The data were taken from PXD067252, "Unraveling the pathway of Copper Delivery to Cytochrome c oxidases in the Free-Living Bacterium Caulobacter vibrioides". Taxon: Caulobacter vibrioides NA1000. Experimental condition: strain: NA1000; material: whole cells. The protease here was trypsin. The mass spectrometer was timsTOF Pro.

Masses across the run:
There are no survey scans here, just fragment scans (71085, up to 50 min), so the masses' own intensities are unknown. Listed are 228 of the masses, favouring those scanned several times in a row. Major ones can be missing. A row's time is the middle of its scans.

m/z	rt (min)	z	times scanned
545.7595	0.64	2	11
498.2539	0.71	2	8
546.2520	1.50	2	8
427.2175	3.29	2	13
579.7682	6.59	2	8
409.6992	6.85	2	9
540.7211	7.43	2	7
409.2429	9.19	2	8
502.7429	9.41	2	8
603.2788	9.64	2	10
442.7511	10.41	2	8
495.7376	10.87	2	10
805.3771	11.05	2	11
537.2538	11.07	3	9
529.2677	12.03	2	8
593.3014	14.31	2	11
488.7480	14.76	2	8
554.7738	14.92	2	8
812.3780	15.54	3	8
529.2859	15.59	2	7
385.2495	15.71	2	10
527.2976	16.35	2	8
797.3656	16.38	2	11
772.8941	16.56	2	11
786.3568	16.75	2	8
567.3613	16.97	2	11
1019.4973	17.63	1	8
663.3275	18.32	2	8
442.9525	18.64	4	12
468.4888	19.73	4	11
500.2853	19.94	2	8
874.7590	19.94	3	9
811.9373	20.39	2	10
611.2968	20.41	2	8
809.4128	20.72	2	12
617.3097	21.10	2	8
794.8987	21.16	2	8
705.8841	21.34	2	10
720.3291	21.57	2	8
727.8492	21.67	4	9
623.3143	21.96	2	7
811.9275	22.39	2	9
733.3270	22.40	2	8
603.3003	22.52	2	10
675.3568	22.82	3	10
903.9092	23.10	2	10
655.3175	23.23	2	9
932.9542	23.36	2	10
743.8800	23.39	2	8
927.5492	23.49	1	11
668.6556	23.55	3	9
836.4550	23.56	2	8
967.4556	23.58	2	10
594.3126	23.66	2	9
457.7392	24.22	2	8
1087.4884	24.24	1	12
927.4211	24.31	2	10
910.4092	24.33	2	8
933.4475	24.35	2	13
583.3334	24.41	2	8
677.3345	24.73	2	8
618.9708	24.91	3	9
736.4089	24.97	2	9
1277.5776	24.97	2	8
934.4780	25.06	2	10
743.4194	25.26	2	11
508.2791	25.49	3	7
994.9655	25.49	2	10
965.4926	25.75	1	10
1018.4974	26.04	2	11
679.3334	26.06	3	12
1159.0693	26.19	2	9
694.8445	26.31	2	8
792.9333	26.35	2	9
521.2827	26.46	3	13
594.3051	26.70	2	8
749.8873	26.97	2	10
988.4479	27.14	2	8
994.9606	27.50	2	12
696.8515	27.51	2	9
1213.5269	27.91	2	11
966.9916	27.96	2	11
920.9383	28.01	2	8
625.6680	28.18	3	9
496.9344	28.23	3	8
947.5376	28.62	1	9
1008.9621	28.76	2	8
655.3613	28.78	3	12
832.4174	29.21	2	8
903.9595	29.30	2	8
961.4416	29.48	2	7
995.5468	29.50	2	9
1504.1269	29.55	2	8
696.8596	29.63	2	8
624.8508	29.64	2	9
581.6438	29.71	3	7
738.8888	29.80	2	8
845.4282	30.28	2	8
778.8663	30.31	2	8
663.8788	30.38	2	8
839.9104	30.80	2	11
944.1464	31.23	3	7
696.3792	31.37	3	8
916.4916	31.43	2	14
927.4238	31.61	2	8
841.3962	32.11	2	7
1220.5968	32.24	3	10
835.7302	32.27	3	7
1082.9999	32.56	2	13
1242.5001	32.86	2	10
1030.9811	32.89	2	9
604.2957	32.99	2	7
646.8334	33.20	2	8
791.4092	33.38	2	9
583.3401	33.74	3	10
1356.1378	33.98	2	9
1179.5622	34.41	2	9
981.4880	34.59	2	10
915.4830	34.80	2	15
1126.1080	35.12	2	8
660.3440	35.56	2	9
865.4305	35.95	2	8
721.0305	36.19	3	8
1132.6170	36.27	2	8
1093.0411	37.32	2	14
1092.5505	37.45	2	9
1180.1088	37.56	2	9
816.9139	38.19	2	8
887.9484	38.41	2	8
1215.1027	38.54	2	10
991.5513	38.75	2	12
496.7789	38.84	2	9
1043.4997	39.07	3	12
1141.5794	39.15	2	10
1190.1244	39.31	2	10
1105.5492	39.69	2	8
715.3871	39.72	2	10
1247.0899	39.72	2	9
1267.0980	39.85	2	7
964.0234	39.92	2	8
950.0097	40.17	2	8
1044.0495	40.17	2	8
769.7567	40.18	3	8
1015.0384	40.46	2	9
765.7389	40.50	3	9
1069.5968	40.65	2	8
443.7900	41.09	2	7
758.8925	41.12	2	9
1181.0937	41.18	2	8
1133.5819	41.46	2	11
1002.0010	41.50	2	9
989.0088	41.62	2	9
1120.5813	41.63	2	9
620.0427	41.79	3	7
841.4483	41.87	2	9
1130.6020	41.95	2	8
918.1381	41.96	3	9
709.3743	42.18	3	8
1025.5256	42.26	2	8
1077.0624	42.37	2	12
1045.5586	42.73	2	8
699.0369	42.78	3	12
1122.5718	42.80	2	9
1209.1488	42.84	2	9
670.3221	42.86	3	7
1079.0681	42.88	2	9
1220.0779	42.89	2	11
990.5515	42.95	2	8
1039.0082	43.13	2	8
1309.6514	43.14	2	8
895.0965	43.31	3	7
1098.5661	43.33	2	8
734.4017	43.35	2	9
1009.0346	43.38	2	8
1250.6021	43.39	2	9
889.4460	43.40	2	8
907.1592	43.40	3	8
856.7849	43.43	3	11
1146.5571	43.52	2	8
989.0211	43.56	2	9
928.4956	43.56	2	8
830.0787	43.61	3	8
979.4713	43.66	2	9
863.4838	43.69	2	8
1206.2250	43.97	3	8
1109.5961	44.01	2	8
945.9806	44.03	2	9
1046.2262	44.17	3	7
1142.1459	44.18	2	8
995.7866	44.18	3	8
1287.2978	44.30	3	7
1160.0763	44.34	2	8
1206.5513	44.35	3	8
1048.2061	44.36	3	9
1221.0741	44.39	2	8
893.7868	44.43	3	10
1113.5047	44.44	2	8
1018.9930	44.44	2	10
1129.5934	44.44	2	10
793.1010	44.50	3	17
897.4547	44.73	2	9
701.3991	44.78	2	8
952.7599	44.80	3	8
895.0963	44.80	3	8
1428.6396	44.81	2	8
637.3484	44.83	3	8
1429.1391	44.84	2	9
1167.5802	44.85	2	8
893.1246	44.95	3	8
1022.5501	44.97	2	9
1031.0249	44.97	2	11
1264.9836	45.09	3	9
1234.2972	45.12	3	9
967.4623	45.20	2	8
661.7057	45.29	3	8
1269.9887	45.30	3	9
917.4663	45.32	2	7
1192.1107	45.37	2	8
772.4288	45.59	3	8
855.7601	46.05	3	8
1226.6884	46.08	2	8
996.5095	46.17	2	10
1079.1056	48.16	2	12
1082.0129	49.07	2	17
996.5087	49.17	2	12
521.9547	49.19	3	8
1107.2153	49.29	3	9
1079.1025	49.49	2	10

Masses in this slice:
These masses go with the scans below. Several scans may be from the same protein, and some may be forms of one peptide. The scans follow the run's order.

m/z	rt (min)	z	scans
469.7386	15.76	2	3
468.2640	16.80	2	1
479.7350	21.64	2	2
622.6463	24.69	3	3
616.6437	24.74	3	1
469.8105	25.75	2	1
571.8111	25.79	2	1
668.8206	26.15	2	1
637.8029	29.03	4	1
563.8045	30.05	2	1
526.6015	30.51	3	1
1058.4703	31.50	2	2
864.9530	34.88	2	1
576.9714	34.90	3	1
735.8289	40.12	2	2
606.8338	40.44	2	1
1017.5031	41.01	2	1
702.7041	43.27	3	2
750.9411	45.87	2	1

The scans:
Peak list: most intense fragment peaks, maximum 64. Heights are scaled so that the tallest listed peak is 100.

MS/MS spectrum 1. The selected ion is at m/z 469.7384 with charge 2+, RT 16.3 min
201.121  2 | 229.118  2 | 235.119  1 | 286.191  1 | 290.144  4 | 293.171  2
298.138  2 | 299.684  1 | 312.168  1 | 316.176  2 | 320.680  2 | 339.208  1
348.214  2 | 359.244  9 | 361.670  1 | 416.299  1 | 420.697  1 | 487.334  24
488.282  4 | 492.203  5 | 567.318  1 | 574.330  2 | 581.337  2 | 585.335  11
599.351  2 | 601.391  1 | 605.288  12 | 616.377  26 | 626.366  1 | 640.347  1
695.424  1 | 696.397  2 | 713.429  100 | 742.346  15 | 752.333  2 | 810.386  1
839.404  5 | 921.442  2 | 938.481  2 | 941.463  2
Sequence: VPHLSDDR (99%)
Peak identities:
y2+: 290.144
y4+: 492.203
y5+: 605.288
y6+: 742.346
y7+: 839.404
b3-H2O+: 316.176

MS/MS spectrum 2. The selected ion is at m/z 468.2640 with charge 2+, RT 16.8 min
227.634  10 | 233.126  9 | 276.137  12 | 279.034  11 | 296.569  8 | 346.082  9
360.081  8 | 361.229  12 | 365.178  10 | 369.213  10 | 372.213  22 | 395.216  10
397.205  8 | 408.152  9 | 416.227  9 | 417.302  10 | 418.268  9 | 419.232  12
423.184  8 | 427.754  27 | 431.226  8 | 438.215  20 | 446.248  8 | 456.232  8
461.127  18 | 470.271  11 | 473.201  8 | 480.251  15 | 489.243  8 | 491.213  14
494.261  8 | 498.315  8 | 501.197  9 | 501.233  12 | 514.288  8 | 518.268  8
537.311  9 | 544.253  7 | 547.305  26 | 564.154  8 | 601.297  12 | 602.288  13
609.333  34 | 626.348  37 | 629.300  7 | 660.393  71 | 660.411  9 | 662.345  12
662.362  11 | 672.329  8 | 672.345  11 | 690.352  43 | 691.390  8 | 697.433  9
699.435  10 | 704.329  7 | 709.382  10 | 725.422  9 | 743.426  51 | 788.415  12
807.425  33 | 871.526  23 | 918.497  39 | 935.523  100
Sequence: KM[Oxidation]IETAVK (99%)
Peak identities:
y4+: 418.268
y5+: 547.305
y6+: 660.393
y7+: 807.425
b2+: 276.137
b4+: 518.268
b6+: 690.352
b7++: 395.216
y7-CH4SO+: 743.426
b4-NH3+: 501.233
b5-H2O+: 601.297
b5-NH3+: 602.288
b6-CH4SO+: 626.348
b6-H2O+: 672.345
b7-CH4SO+: 725.422
a3+: 361.229
p+: 935.523

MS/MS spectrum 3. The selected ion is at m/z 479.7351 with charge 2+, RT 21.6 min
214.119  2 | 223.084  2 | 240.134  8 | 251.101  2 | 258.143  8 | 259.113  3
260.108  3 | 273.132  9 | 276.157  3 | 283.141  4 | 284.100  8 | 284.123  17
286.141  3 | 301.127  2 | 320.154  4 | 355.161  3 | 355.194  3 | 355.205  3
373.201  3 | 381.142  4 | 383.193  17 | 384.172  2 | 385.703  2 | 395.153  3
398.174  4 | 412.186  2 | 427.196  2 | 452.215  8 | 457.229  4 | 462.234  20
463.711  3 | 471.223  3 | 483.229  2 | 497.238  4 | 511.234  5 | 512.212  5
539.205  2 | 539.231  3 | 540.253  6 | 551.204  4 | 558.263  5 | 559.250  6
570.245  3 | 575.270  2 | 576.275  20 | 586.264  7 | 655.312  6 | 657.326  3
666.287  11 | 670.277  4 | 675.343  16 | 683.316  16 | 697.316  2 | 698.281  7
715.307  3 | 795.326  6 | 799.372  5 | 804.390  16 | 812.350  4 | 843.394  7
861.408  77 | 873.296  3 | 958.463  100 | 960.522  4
Sequence: PGEVNWEK (99%)
Peak identities:
y2+: 276.157
y3+: 462.234
y4+: 576.275
y5+: 675.343
y6+: 804.390
y7+: 861.408
b3+: 284.123
b4+: 383.193
b5+: 497.238
b6+: 683.316
b7+: 812.350
y2-H2O+: 258.143
y4-H2O+: 558.263
y4-NH3+: 559.250
y5-H2O+: 657.326
y7-H2O+: 843.394
b6-NH3+: 666.287
b7-NH3+: 795.326
a4+: 355.194
p-NH3++: 471.223
p+: 958.463
int VN: 214.119
int GEV: 286.141
int NW: 301.127

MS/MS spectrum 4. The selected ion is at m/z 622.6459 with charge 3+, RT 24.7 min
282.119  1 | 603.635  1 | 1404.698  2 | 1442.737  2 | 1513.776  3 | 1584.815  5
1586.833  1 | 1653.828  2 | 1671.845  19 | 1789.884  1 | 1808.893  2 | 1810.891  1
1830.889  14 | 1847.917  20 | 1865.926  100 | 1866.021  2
Sequence: GHSAASQIRPGEVNWEK (90%)
Peak identities:
y12+: 1442.737
y13+: 1513.776
y14+: 1584.815
y15+: 1671.845
y16+: 1808.893
y16+++: 603.635
b3+: 282.119
b14+: 1404.698
y15-H2O+: 1653.828
p+: 1865.926

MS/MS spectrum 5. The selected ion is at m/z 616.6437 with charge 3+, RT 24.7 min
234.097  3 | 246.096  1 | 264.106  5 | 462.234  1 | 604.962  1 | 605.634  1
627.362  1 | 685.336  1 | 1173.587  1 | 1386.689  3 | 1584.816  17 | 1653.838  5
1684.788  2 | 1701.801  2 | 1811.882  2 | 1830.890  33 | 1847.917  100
Sequence: GHS[Dehydrated]AASQIRPGEVNWEK (30%)
Peak identities:
y3+: 462.234
y14+: 1584.816
y15+: 1653.838
b3+: 264.106
b12+: 1173.587
b14+: 1386.689
b16+: 1701.801
b3-H2O+: 246.096
b14-NH3++: 685.336
b16-NH3+: 1684.788
p+: 1847.917

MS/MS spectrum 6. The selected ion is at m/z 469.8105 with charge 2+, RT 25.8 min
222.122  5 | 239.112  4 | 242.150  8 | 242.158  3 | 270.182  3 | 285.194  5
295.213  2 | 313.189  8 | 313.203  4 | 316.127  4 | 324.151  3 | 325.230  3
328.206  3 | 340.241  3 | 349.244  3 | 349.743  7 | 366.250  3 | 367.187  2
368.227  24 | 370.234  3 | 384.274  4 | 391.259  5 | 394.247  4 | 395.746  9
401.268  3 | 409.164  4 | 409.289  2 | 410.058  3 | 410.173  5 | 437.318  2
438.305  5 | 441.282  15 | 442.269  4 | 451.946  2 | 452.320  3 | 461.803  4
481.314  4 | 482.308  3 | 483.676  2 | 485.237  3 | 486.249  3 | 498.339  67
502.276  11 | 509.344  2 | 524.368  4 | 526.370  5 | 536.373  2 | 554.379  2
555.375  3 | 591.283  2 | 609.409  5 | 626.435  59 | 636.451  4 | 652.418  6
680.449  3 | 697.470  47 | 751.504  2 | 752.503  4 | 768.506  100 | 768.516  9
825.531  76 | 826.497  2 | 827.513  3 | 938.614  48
Sequence: LGAAKLPIR (99%)
Peak identities:
y4+: 498.339
y5+: 626.435
y6+: 697.470
y6++: 349.244
y7+: 768.506
y8+: 825.531
b3+: 242.150
b4+: 313.189
b5+: 441.282
y3-NH3+: 368.227
y4-NH3+: 481.314
y5-NH3+: 609.409
y6-NH3+: 680.449
a4+: 285.194
p+: 938.614
int KLPI: 452.320

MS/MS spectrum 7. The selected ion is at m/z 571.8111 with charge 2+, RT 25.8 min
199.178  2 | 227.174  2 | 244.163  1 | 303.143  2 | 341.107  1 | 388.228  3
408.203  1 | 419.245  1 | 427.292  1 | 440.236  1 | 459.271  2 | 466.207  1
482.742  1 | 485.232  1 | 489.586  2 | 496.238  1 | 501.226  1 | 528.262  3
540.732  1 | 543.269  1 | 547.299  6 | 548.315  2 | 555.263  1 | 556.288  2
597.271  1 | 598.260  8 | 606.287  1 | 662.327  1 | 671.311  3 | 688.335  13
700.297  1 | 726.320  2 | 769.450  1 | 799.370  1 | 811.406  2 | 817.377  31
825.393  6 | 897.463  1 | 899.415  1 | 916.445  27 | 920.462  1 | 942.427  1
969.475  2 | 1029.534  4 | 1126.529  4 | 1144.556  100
Sequence: LLVEDNAVNR (99%)
Peak identities:
y3+: 388.228
y4+: 459.271
y6+: 688.335
y7+: 817.377
y8+: 916.445
y9+: 1029.534
b2+: 227.174
y5-NH3+: 556.288
y6-NH3+: 671.311
y7-H2O+: 799.370
y8-NH3+: 899.415
a2+: 199.178

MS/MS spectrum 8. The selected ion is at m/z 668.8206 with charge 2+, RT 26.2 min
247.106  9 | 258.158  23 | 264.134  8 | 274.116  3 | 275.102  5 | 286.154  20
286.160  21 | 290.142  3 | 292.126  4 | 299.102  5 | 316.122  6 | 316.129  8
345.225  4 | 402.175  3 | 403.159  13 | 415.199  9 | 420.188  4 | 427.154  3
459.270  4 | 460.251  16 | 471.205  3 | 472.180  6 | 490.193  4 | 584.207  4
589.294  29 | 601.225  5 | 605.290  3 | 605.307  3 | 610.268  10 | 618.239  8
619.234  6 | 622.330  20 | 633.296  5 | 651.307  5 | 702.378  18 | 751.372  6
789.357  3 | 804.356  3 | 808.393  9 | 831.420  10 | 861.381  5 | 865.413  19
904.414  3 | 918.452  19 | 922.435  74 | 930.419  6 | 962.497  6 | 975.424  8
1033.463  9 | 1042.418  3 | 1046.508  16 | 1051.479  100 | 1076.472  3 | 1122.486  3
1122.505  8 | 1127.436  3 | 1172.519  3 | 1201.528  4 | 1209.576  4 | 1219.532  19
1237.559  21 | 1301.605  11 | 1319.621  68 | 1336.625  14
Sequence: VWEGGGEYNVAR (99%)
Peak identities:
y3+: 345.225
y4+: 459.270
y5+: 622.330
y6+: 751.372
y7+: 808.393
y8+: 865.413
y9+: 922.435
y10+: 1051.479
y11+: 1237.559
b2+: 286.154
b3+: 415.199
y5-NH3+: 605.307
y10-H2O+: 1033.463
a2+: 258.158
p+: 1336.625
int WE: 316.129

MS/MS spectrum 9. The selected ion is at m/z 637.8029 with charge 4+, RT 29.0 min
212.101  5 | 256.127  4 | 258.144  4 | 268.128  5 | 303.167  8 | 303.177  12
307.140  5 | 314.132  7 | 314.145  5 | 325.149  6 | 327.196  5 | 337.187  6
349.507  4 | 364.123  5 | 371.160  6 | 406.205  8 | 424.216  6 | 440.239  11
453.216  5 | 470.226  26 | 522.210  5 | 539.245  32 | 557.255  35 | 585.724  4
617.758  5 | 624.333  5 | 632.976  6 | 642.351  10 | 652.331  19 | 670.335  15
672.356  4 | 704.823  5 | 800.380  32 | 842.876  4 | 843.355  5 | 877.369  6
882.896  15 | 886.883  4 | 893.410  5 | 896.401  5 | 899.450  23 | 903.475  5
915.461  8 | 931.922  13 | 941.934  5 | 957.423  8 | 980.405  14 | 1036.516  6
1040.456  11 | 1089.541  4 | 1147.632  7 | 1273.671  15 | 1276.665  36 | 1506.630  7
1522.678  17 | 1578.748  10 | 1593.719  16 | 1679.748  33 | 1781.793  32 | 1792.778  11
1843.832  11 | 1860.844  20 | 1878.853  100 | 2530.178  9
Sequence: PASVDSIPTSANQEDHVSMAAHGAR (99%)
Peak identities:
y3+: 303.177
y4+: 440.239
y8+: 800.380
y9+: 899.450
y10+: 1036.516
y13++: 704.823
y14+: 1522.678
y15+: 1593.719
y17+: 1781.793
y18+: 1878.853
b3+: 256.127
b5+: 470.226
b6+: 557.255
b7+: 670.335
y17-NH3++: 882.896
y18-H2O+: 1860.844
b4-H2O+: 337.187
b6-H2O+: 539.245
b7-H2O+: 652.331
int ASV: 258.144
int ANQ: 314.145

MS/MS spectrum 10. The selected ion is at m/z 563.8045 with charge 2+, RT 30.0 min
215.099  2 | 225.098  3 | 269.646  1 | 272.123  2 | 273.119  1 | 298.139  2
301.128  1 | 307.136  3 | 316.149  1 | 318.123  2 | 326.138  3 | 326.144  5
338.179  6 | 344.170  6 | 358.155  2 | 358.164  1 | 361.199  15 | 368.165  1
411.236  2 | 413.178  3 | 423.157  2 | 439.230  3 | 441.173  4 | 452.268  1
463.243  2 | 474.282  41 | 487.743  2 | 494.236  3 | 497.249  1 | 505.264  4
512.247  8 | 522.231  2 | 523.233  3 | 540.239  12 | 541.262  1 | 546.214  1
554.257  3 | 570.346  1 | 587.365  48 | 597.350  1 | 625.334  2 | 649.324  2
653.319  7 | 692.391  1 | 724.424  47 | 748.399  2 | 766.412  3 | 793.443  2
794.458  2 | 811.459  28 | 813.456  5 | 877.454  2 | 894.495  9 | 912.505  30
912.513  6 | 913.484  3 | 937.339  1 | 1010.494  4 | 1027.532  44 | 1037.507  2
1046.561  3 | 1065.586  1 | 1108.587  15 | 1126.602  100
Sequence: VDTSHIIWR (99%)
Peak identities:
y2+: 361.199
y3+: 474.282
y4+: 587.365
y5+: 724.424
y6+: 811.459
y7+: 912.505
y8+: 1027.532
b2+: 215.099
b3+: 316.149
b5+: 540.239
b6+: 653.319
b7+: 766.412
y2-NH3+: 344.170
y4-NH3+: 570.346
y6-H2O+: 793.443
y7-H2O+: 894.495
y8-NH3+: 1010.494
y8-H2O++: 505.264
b3-H2O+: 298.139
b5-H2O+: 522.231
b7-H2O+: 748.399
a5+: 512.247
a6+: 625.334
p+: 1126.602
int SH: 225.098
int TSH: 326.144
int SHI: 338.179
int TSHI: 439.230
int DTSH: 441.173

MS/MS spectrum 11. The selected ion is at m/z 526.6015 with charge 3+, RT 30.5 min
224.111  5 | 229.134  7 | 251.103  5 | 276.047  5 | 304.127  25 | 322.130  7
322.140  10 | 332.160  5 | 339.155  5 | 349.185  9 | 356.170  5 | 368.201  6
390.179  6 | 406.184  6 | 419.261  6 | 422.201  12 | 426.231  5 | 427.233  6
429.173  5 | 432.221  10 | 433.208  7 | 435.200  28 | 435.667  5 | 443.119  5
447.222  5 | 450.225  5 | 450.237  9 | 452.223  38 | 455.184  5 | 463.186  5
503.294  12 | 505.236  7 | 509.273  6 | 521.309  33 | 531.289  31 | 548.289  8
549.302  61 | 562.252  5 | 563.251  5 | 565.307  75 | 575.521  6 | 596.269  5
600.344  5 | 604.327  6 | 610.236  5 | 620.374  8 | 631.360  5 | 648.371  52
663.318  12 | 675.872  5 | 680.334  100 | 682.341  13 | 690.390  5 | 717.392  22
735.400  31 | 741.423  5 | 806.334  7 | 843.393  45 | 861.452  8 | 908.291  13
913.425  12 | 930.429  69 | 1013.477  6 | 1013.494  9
Sequence: KYGTVVSYDLNYR (99%)
Peak identities:
y3+: 452.223
y4+: 565.307
y5+: 680.334
y6+: 843.393
y6++: 422.201
y7+: 930.429
b3+: 349.185
b4+: 450.237
b5+: 549.302
b6+: 648.371
b7+: 735.400
b7++: 368.201
b9+: 1013.494
y3-NH3+: 435.200
y4-NH3+: 548.289
b3-NH3+: 332.160
b4-H2O+: 432.221
b4-NH3+: 433.208
b5-H2O+: 531.289
b7-H2O+: 717.392
a5+: 521.309
a6+: 620.374
int SY: 251.103
int YGT-H2O: 304.127
int YGT: 322.140

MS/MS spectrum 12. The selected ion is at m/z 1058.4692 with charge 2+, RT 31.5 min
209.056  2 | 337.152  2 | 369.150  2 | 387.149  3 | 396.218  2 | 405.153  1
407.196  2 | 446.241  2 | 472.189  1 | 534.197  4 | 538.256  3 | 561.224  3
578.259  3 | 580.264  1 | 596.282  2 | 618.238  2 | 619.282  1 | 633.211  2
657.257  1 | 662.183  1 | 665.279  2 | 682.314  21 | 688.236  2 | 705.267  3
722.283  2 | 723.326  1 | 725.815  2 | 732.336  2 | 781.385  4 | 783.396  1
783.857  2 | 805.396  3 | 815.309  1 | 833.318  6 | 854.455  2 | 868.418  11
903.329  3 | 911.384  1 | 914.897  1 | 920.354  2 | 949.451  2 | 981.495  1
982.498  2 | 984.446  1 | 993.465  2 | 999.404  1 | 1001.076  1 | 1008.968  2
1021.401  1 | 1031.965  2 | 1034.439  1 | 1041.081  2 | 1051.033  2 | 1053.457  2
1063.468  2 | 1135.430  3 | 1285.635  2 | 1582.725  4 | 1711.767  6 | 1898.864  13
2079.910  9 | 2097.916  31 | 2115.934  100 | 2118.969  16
Sequence: MSWENGQSTNLSVSGNYNK (99%)
Peak identities:
y4+: 538.256
y6+: 682.314
y7+: 781.385
y8+: 868.418
y9+: 981.495
y15+: 1582.725
y16+: 1711.767
y17++: 949.451
b3+: 405.153
b4+: 534.197
b6+: 705.267
b7+: 833.318
b8+: 920.354
b9+: 1021.401
b10+: 1135.430
y3-NH3+: 407.196
y5-NH3+: 578.259
y6-NH3+: 665.279
y18-NH3++: 984.446
b3-H2O+: 387.149
b6-NH3+: 688.236
b7-H2O+: 815.309
b8-NH3+: 903.329
p+: 2115.934

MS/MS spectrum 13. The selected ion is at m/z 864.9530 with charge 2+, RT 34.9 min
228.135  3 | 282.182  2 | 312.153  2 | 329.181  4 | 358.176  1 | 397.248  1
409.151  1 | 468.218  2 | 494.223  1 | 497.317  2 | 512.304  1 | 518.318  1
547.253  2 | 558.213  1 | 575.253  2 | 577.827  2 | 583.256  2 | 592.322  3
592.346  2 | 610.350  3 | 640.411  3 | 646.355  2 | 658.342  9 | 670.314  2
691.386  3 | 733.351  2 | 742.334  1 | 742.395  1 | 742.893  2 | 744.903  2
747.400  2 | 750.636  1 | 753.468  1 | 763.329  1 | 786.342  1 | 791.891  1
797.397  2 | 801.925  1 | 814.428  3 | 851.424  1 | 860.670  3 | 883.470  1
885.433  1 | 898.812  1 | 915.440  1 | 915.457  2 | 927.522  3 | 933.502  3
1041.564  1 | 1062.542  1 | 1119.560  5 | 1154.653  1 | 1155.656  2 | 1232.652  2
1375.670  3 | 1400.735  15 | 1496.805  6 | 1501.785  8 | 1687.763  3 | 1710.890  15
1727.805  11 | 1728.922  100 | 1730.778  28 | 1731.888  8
Sequence: MTDNILNIRPPSETK (90%)
Peak identities:
y6+: 658.342
y7+: 814.428
y8+: 927.522
y9+: 1041.564
y10+: 1154.653
y10++: 577.827
y12++: 691.386
y13+: 1496.805
b5+: 575.253
b8+: 915.457
b14++: 791.891
b5-NH3+: 558.213
b6-H2O+: 670.314
a5+: 547.253
y10+ isotope: 1155.656

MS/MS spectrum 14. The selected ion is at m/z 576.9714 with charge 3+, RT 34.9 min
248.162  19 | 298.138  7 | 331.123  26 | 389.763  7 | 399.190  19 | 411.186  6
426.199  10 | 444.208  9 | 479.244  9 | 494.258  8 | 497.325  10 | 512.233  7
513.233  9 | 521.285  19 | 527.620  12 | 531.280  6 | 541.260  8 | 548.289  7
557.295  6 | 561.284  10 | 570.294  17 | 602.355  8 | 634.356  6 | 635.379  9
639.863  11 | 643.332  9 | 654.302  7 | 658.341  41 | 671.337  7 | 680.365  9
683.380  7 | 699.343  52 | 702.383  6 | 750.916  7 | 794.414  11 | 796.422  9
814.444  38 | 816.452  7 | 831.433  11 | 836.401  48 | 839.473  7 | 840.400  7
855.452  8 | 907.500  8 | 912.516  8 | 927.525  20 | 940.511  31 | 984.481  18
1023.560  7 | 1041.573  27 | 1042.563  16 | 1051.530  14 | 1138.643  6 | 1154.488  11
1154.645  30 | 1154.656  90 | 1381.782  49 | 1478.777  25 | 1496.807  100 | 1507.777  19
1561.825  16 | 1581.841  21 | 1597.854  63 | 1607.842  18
Same neutral mass as scan 13, at another charge and at about the same time. The peaks in common include scan 13's y6+, y7+, y8+, y9+, y10+ and y13+.
Sequence: MTDNILNIRPPSETK (99%)
Peak identities:
y2+: 248.162
y5+: 561.284
y6+: 658.341
y7+: 814.444
y8+: 927.525
y9+: 1041.573
y9++: 521.285
y10+: 1154.656
y12+: 1381.782
y13+: 1496.807
y14+: 1597.854
y9-H2O+: 1023.560
int TDN: 331.123
int PPSE: 411.186
int TDNI: 444.208
int PPSET: 512.233

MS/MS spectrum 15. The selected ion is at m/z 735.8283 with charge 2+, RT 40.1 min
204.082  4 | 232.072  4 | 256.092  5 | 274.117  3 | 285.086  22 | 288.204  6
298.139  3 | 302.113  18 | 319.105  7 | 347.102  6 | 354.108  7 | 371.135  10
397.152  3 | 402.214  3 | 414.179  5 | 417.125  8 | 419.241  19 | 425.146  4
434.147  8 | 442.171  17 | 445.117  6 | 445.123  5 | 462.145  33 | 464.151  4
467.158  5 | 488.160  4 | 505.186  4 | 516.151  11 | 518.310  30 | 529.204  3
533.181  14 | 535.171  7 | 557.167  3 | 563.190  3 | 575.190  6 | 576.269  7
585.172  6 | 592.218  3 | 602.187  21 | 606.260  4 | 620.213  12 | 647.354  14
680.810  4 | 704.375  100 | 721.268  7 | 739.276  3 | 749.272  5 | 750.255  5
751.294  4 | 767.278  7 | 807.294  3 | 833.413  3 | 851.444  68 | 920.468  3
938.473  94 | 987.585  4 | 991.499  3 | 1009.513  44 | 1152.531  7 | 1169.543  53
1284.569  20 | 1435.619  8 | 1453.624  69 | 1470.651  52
Sequence: WDC[Carbamidomethyl]ASFGEVMLR (99%)
Peak identities:
y2+: 288.204
y3+: 419.241
y4+: 518.310
y5+: 647.354
y6+: 704.375
y7+: 851.444
y8+: 938.473
y9+: 1009.513
y10+: 1169.543
y11+: 1284.569
b2+: 302.113
b3+: 462.145
b4+: 533.181
b5+: 620.213
b6+: 767.278
y3-NH3+: 402.214
y8-H2O+: 920.468
y9-H2O+: 991.499
y10-H2O++: 576.269
b6-H2O+: 749.272
a2+: 274.117
a3+: 434.147
a4+: 505.186
a5+: 592.218
p+: 1470.651
int C[Carbamidomethyl]AS: 319.105
int DC[Carbamidomethyl]A: 347.102

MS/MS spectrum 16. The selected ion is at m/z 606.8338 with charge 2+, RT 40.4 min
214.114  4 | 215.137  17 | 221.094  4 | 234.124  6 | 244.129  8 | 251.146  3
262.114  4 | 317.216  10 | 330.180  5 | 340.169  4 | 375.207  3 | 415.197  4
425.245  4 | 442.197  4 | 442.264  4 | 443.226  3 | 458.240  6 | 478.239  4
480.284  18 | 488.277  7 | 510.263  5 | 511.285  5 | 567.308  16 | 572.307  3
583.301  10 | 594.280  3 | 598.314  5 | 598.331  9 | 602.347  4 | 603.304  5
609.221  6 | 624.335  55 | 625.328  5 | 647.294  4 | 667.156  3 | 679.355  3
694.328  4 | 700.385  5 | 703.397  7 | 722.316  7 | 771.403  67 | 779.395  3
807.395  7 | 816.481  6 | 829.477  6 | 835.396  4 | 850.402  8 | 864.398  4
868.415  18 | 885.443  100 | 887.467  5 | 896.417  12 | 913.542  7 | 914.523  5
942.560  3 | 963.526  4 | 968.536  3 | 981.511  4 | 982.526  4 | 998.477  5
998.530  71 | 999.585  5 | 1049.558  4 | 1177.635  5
Sequence: TLLNFGSYGLK (99%)
Peak identities:
y3+: 317.216
y4+: 480.284
y5+: 567.308
y6+: 624.335
y7+: 771.403
y8+: 885.443
y8++: 443.226
y9+: 998.530
b2+: 215.137
b4+: 442.264
y8-NH3+: 868.415
y9-NH3+: 981.511
b4-NH3+: 425.245
b5-NH3+: 572.307
p-NH3++: 598.314

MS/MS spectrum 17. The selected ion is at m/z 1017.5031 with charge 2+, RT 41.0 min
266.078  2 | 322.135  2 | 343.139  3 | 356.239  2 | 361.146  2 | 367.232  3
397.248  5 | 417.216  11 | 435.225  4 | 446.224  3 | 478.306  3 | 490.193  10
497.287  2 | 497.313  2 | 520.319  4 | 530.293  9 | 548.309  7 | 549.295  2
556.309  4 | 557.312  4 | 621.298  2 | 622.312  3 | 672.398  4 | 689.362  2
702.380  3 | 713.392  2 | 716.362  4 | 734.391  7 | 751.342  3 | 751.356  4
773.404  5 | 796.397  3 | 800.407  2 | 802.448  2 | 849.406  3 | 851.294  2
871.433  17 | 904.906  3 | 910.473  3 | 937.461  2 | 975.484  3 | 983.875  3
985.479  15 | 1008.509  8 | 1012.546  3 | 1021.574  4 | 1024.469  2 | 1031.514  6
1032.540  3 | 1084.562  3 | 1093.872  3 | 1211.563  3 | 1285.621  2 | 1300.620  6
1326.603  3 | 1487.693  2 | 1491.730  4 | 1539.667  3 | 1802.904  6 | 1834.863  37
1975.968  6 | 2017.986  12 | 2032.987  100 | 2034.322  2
Sequence: IAYSIWDTVNPSMGPASPK (90%)
Peak identities:
y6+: 556.309
y9+: 871.433
y10+: 985.479
y11+: 1084.562
y13+: 1300.620
y15++: 800.407
b4+: 435.225
b5+: 548.309
b6+: 734.391
b7+: 849.406
b4-H2O+: 417.216
b5-H2O+: 530.293
b9-H2O+: 1031.514
p-H2O++: 1008.509

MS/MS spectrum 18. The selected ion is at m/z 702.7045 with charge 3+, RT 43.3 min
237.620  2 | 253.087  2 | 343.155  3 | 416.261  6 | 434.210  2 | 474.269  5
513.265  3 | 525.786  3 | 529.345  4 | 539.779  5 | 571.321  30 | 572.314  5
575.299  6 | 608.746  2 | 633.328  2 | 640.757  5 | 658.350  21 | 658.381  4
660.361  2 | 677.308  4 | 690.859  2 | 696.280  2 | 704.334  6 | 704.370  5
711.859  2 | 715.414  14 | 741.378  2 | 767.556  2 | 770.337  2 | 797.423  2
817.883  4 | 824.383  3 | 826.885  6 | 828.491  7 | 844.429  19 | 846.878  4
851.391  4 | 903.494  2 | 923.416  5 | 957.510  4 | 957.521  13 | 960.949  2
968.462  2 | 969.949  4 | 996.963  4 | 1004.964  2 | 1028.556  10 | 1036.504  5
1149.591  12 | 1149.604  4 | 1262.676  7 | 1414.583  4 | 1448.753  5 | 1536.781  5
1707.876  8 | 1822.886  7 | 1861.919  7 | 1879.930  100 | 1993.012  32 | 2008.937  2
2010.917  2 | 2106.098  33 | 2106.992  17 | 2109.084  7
Sequence: LLGDNLTDHVALWSPLGER (99%)
Peak identities:
y4+: 474.269
y5+: 571.321
y6+: 658.350
y7+: 844.429
y8+: 957.510
y9+: 1028.556
y14++: 797.423
y15+: 1707.876
y16+: 1822.886
y17+: 1879.930
y18+: 1993.012
b5+: 513.265
b10++: 539.779
b11+: 1149.591
b11++: 575.299
b12+: 1262.676
b13+: 1448.753
y17-H2O+: 1861.919
p+: 2106.098

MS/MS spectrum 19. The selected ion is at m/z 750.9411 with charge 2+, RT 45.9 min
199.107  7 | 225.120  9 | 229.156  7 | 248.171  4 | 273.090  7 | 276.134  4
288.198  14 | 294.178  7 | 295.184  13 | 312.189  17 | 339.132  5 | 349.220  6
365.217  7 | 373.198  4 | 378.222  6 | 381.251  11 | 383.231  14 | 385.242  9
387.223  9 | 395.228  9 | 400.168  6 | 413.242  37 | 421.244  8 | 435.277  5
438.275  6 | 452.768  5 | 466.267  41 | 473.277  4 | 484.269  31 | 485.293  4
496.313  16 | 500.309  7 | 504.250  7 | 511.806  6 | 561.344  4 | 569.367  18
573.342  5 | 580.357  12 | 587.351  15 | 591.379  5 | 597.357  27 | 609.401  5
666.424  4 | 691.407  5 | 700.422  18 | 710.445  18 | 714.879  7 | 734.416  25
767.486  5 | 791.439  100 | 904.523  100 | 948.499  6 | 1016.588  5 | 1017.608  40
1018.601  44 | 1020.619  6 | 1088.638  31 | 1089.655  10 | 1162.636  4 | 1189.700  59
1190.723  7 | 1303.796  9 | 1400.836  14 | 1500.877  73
Sequence: TPLTAIIGFAEVLR (99%)
Peak identities:
y2+: 288.198
y5+: 587.351
y6+: 734.416
y7+: 791.439
y8+: 904.523
y8++: 452.768
y9+: 1017.608
y10+: 1088.638
y11+: 1189.700
y13++: 700.422
b2+: 199.107
b3+: 312.189
b4+: 413.242
b5+: 484.269
b6+: 597.357
b7+: 710.445
y7-H2O++: 387.223
y9-H2O++: 500.309
y13-H2O++: 691.407
b3-H2O+: 294.178
b4-H2O+: 395.228
b5-H2O+: 466.267
a4+: 385.242
a6+: 569.367
p+: 1500.877
int GFA: 276.134
int PLTAI: 496.313

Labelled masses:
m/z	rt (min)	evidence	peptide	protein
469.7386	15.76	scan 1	VPHLSDDR	hutH
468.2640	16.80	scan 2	KM[Oxidation]IETAVK	2-dehydro-3-deoxygluconokinase (A0A0H3C7R2)
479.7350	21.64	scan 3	PGEVNWEK	2-dehydro-3-deoxygluconokinase (A0A0H3C7R2)
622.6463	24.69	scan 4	GHSAASQIRPGEVNWEK	2-dehydro-3-deoxygluconokinase (A0A0H3C7R2)
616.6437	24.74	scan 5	GHS[Dehydrated]AASQIRPGEVNWEK (only a guess)	2-dehydro-3-deoxygluconokinase (A0A0H3C7R2), if the peptide is right
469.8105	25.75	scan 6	LGAAKLPIR	rplP
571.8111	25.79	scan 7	LLVEDNAVNR	histidine kinase (A0A0H3CAX2)
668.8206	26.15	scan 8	VWEGGGEYNVAR	2-dehydro-3-deoxygluconokinase (A0A0H3C7R2)
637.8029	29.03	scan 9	PASVDSIPTSANQEDHVSMAAHGAR	hutH
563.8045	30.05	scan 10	VDTSHIIWR	2-dehydro-3-deoxygluconokinase (A0A0H3C7R2)
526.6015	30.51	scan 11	KYGTVVSYDLNYR	2-dehydro-3-deoxygluconokinase (A0A0H3C7R2)
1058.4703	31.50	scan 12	MSWENGQSTNLSVSGNYNK	TonB-dependent outer membrane receptor (A0A0H3C8R7)
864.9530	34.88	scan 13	MTDNILNIRPPSETK	2-dehydro-3-deoxygluconokinase (A0A0H3C7R2)
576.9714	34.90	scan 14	MTDNILNIRPPSETK	2-dehydro-3-deoxygluconokinase (A0A0H3C7R2)
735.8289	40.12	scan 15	WDC[Carbamidomethyl]ASFGEVMLR	2-dehydro-3-deoxygluconokinase (A0A0H3C7R2)
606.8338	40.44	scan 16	TLLNFGSYGLK	rplP
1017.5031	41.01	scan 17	IAYSIWDTVNPSMGPASPK	TonB-dependent outer membrane receptor (A0A0H3C8R7)
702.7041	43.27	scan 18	LLGDNLTDHVALWSPLGER	histidine kinase (A0A0H3CAX2)
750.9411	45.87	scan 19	TPLTAIIGFAEVLR	histidine kinase (A0A0H3CAX2)

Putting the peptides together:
- Scans 1 and 9: 2 peptides of Histidine ammonia-lyase (hutH, B8H2S1). These scans cover residues 405-429 and 476-483 of its 513 residues.
- Scans 2, 3, 4, 8, 10, 11, 13, 14 and 15: 8 peptides of 2-dehydro-3-deoxygluconokinase (CCNA_01563, A0A0H3C7R2). These scans cover residues 1-27, 43-54, 88-96, 128-144, 180-192 and 251-258 of its 368 residues. Scan 5 may belong here too.
- Scans 6 and 16: 2 peptides of Large ribosomal subunit protein uL16 (rplP, B8H4E1). These scans cover residues 25-35 and 120-128 of its 143 residues.
- Scans 7, 18 and 19: 3 peptides of histidine kinase (CCNA_02587, A0A0H3CAX2). These scans cover residues 106-124, 247-260 and 483-492 of its 605 residues.
- Scans 12 and 17: 2 peptides of TonB-dependent outer membrane receptor (CCNA_01149, A0A0H3C8R7). These scans cover residues 388-406 and 726-744 of its 878 residues.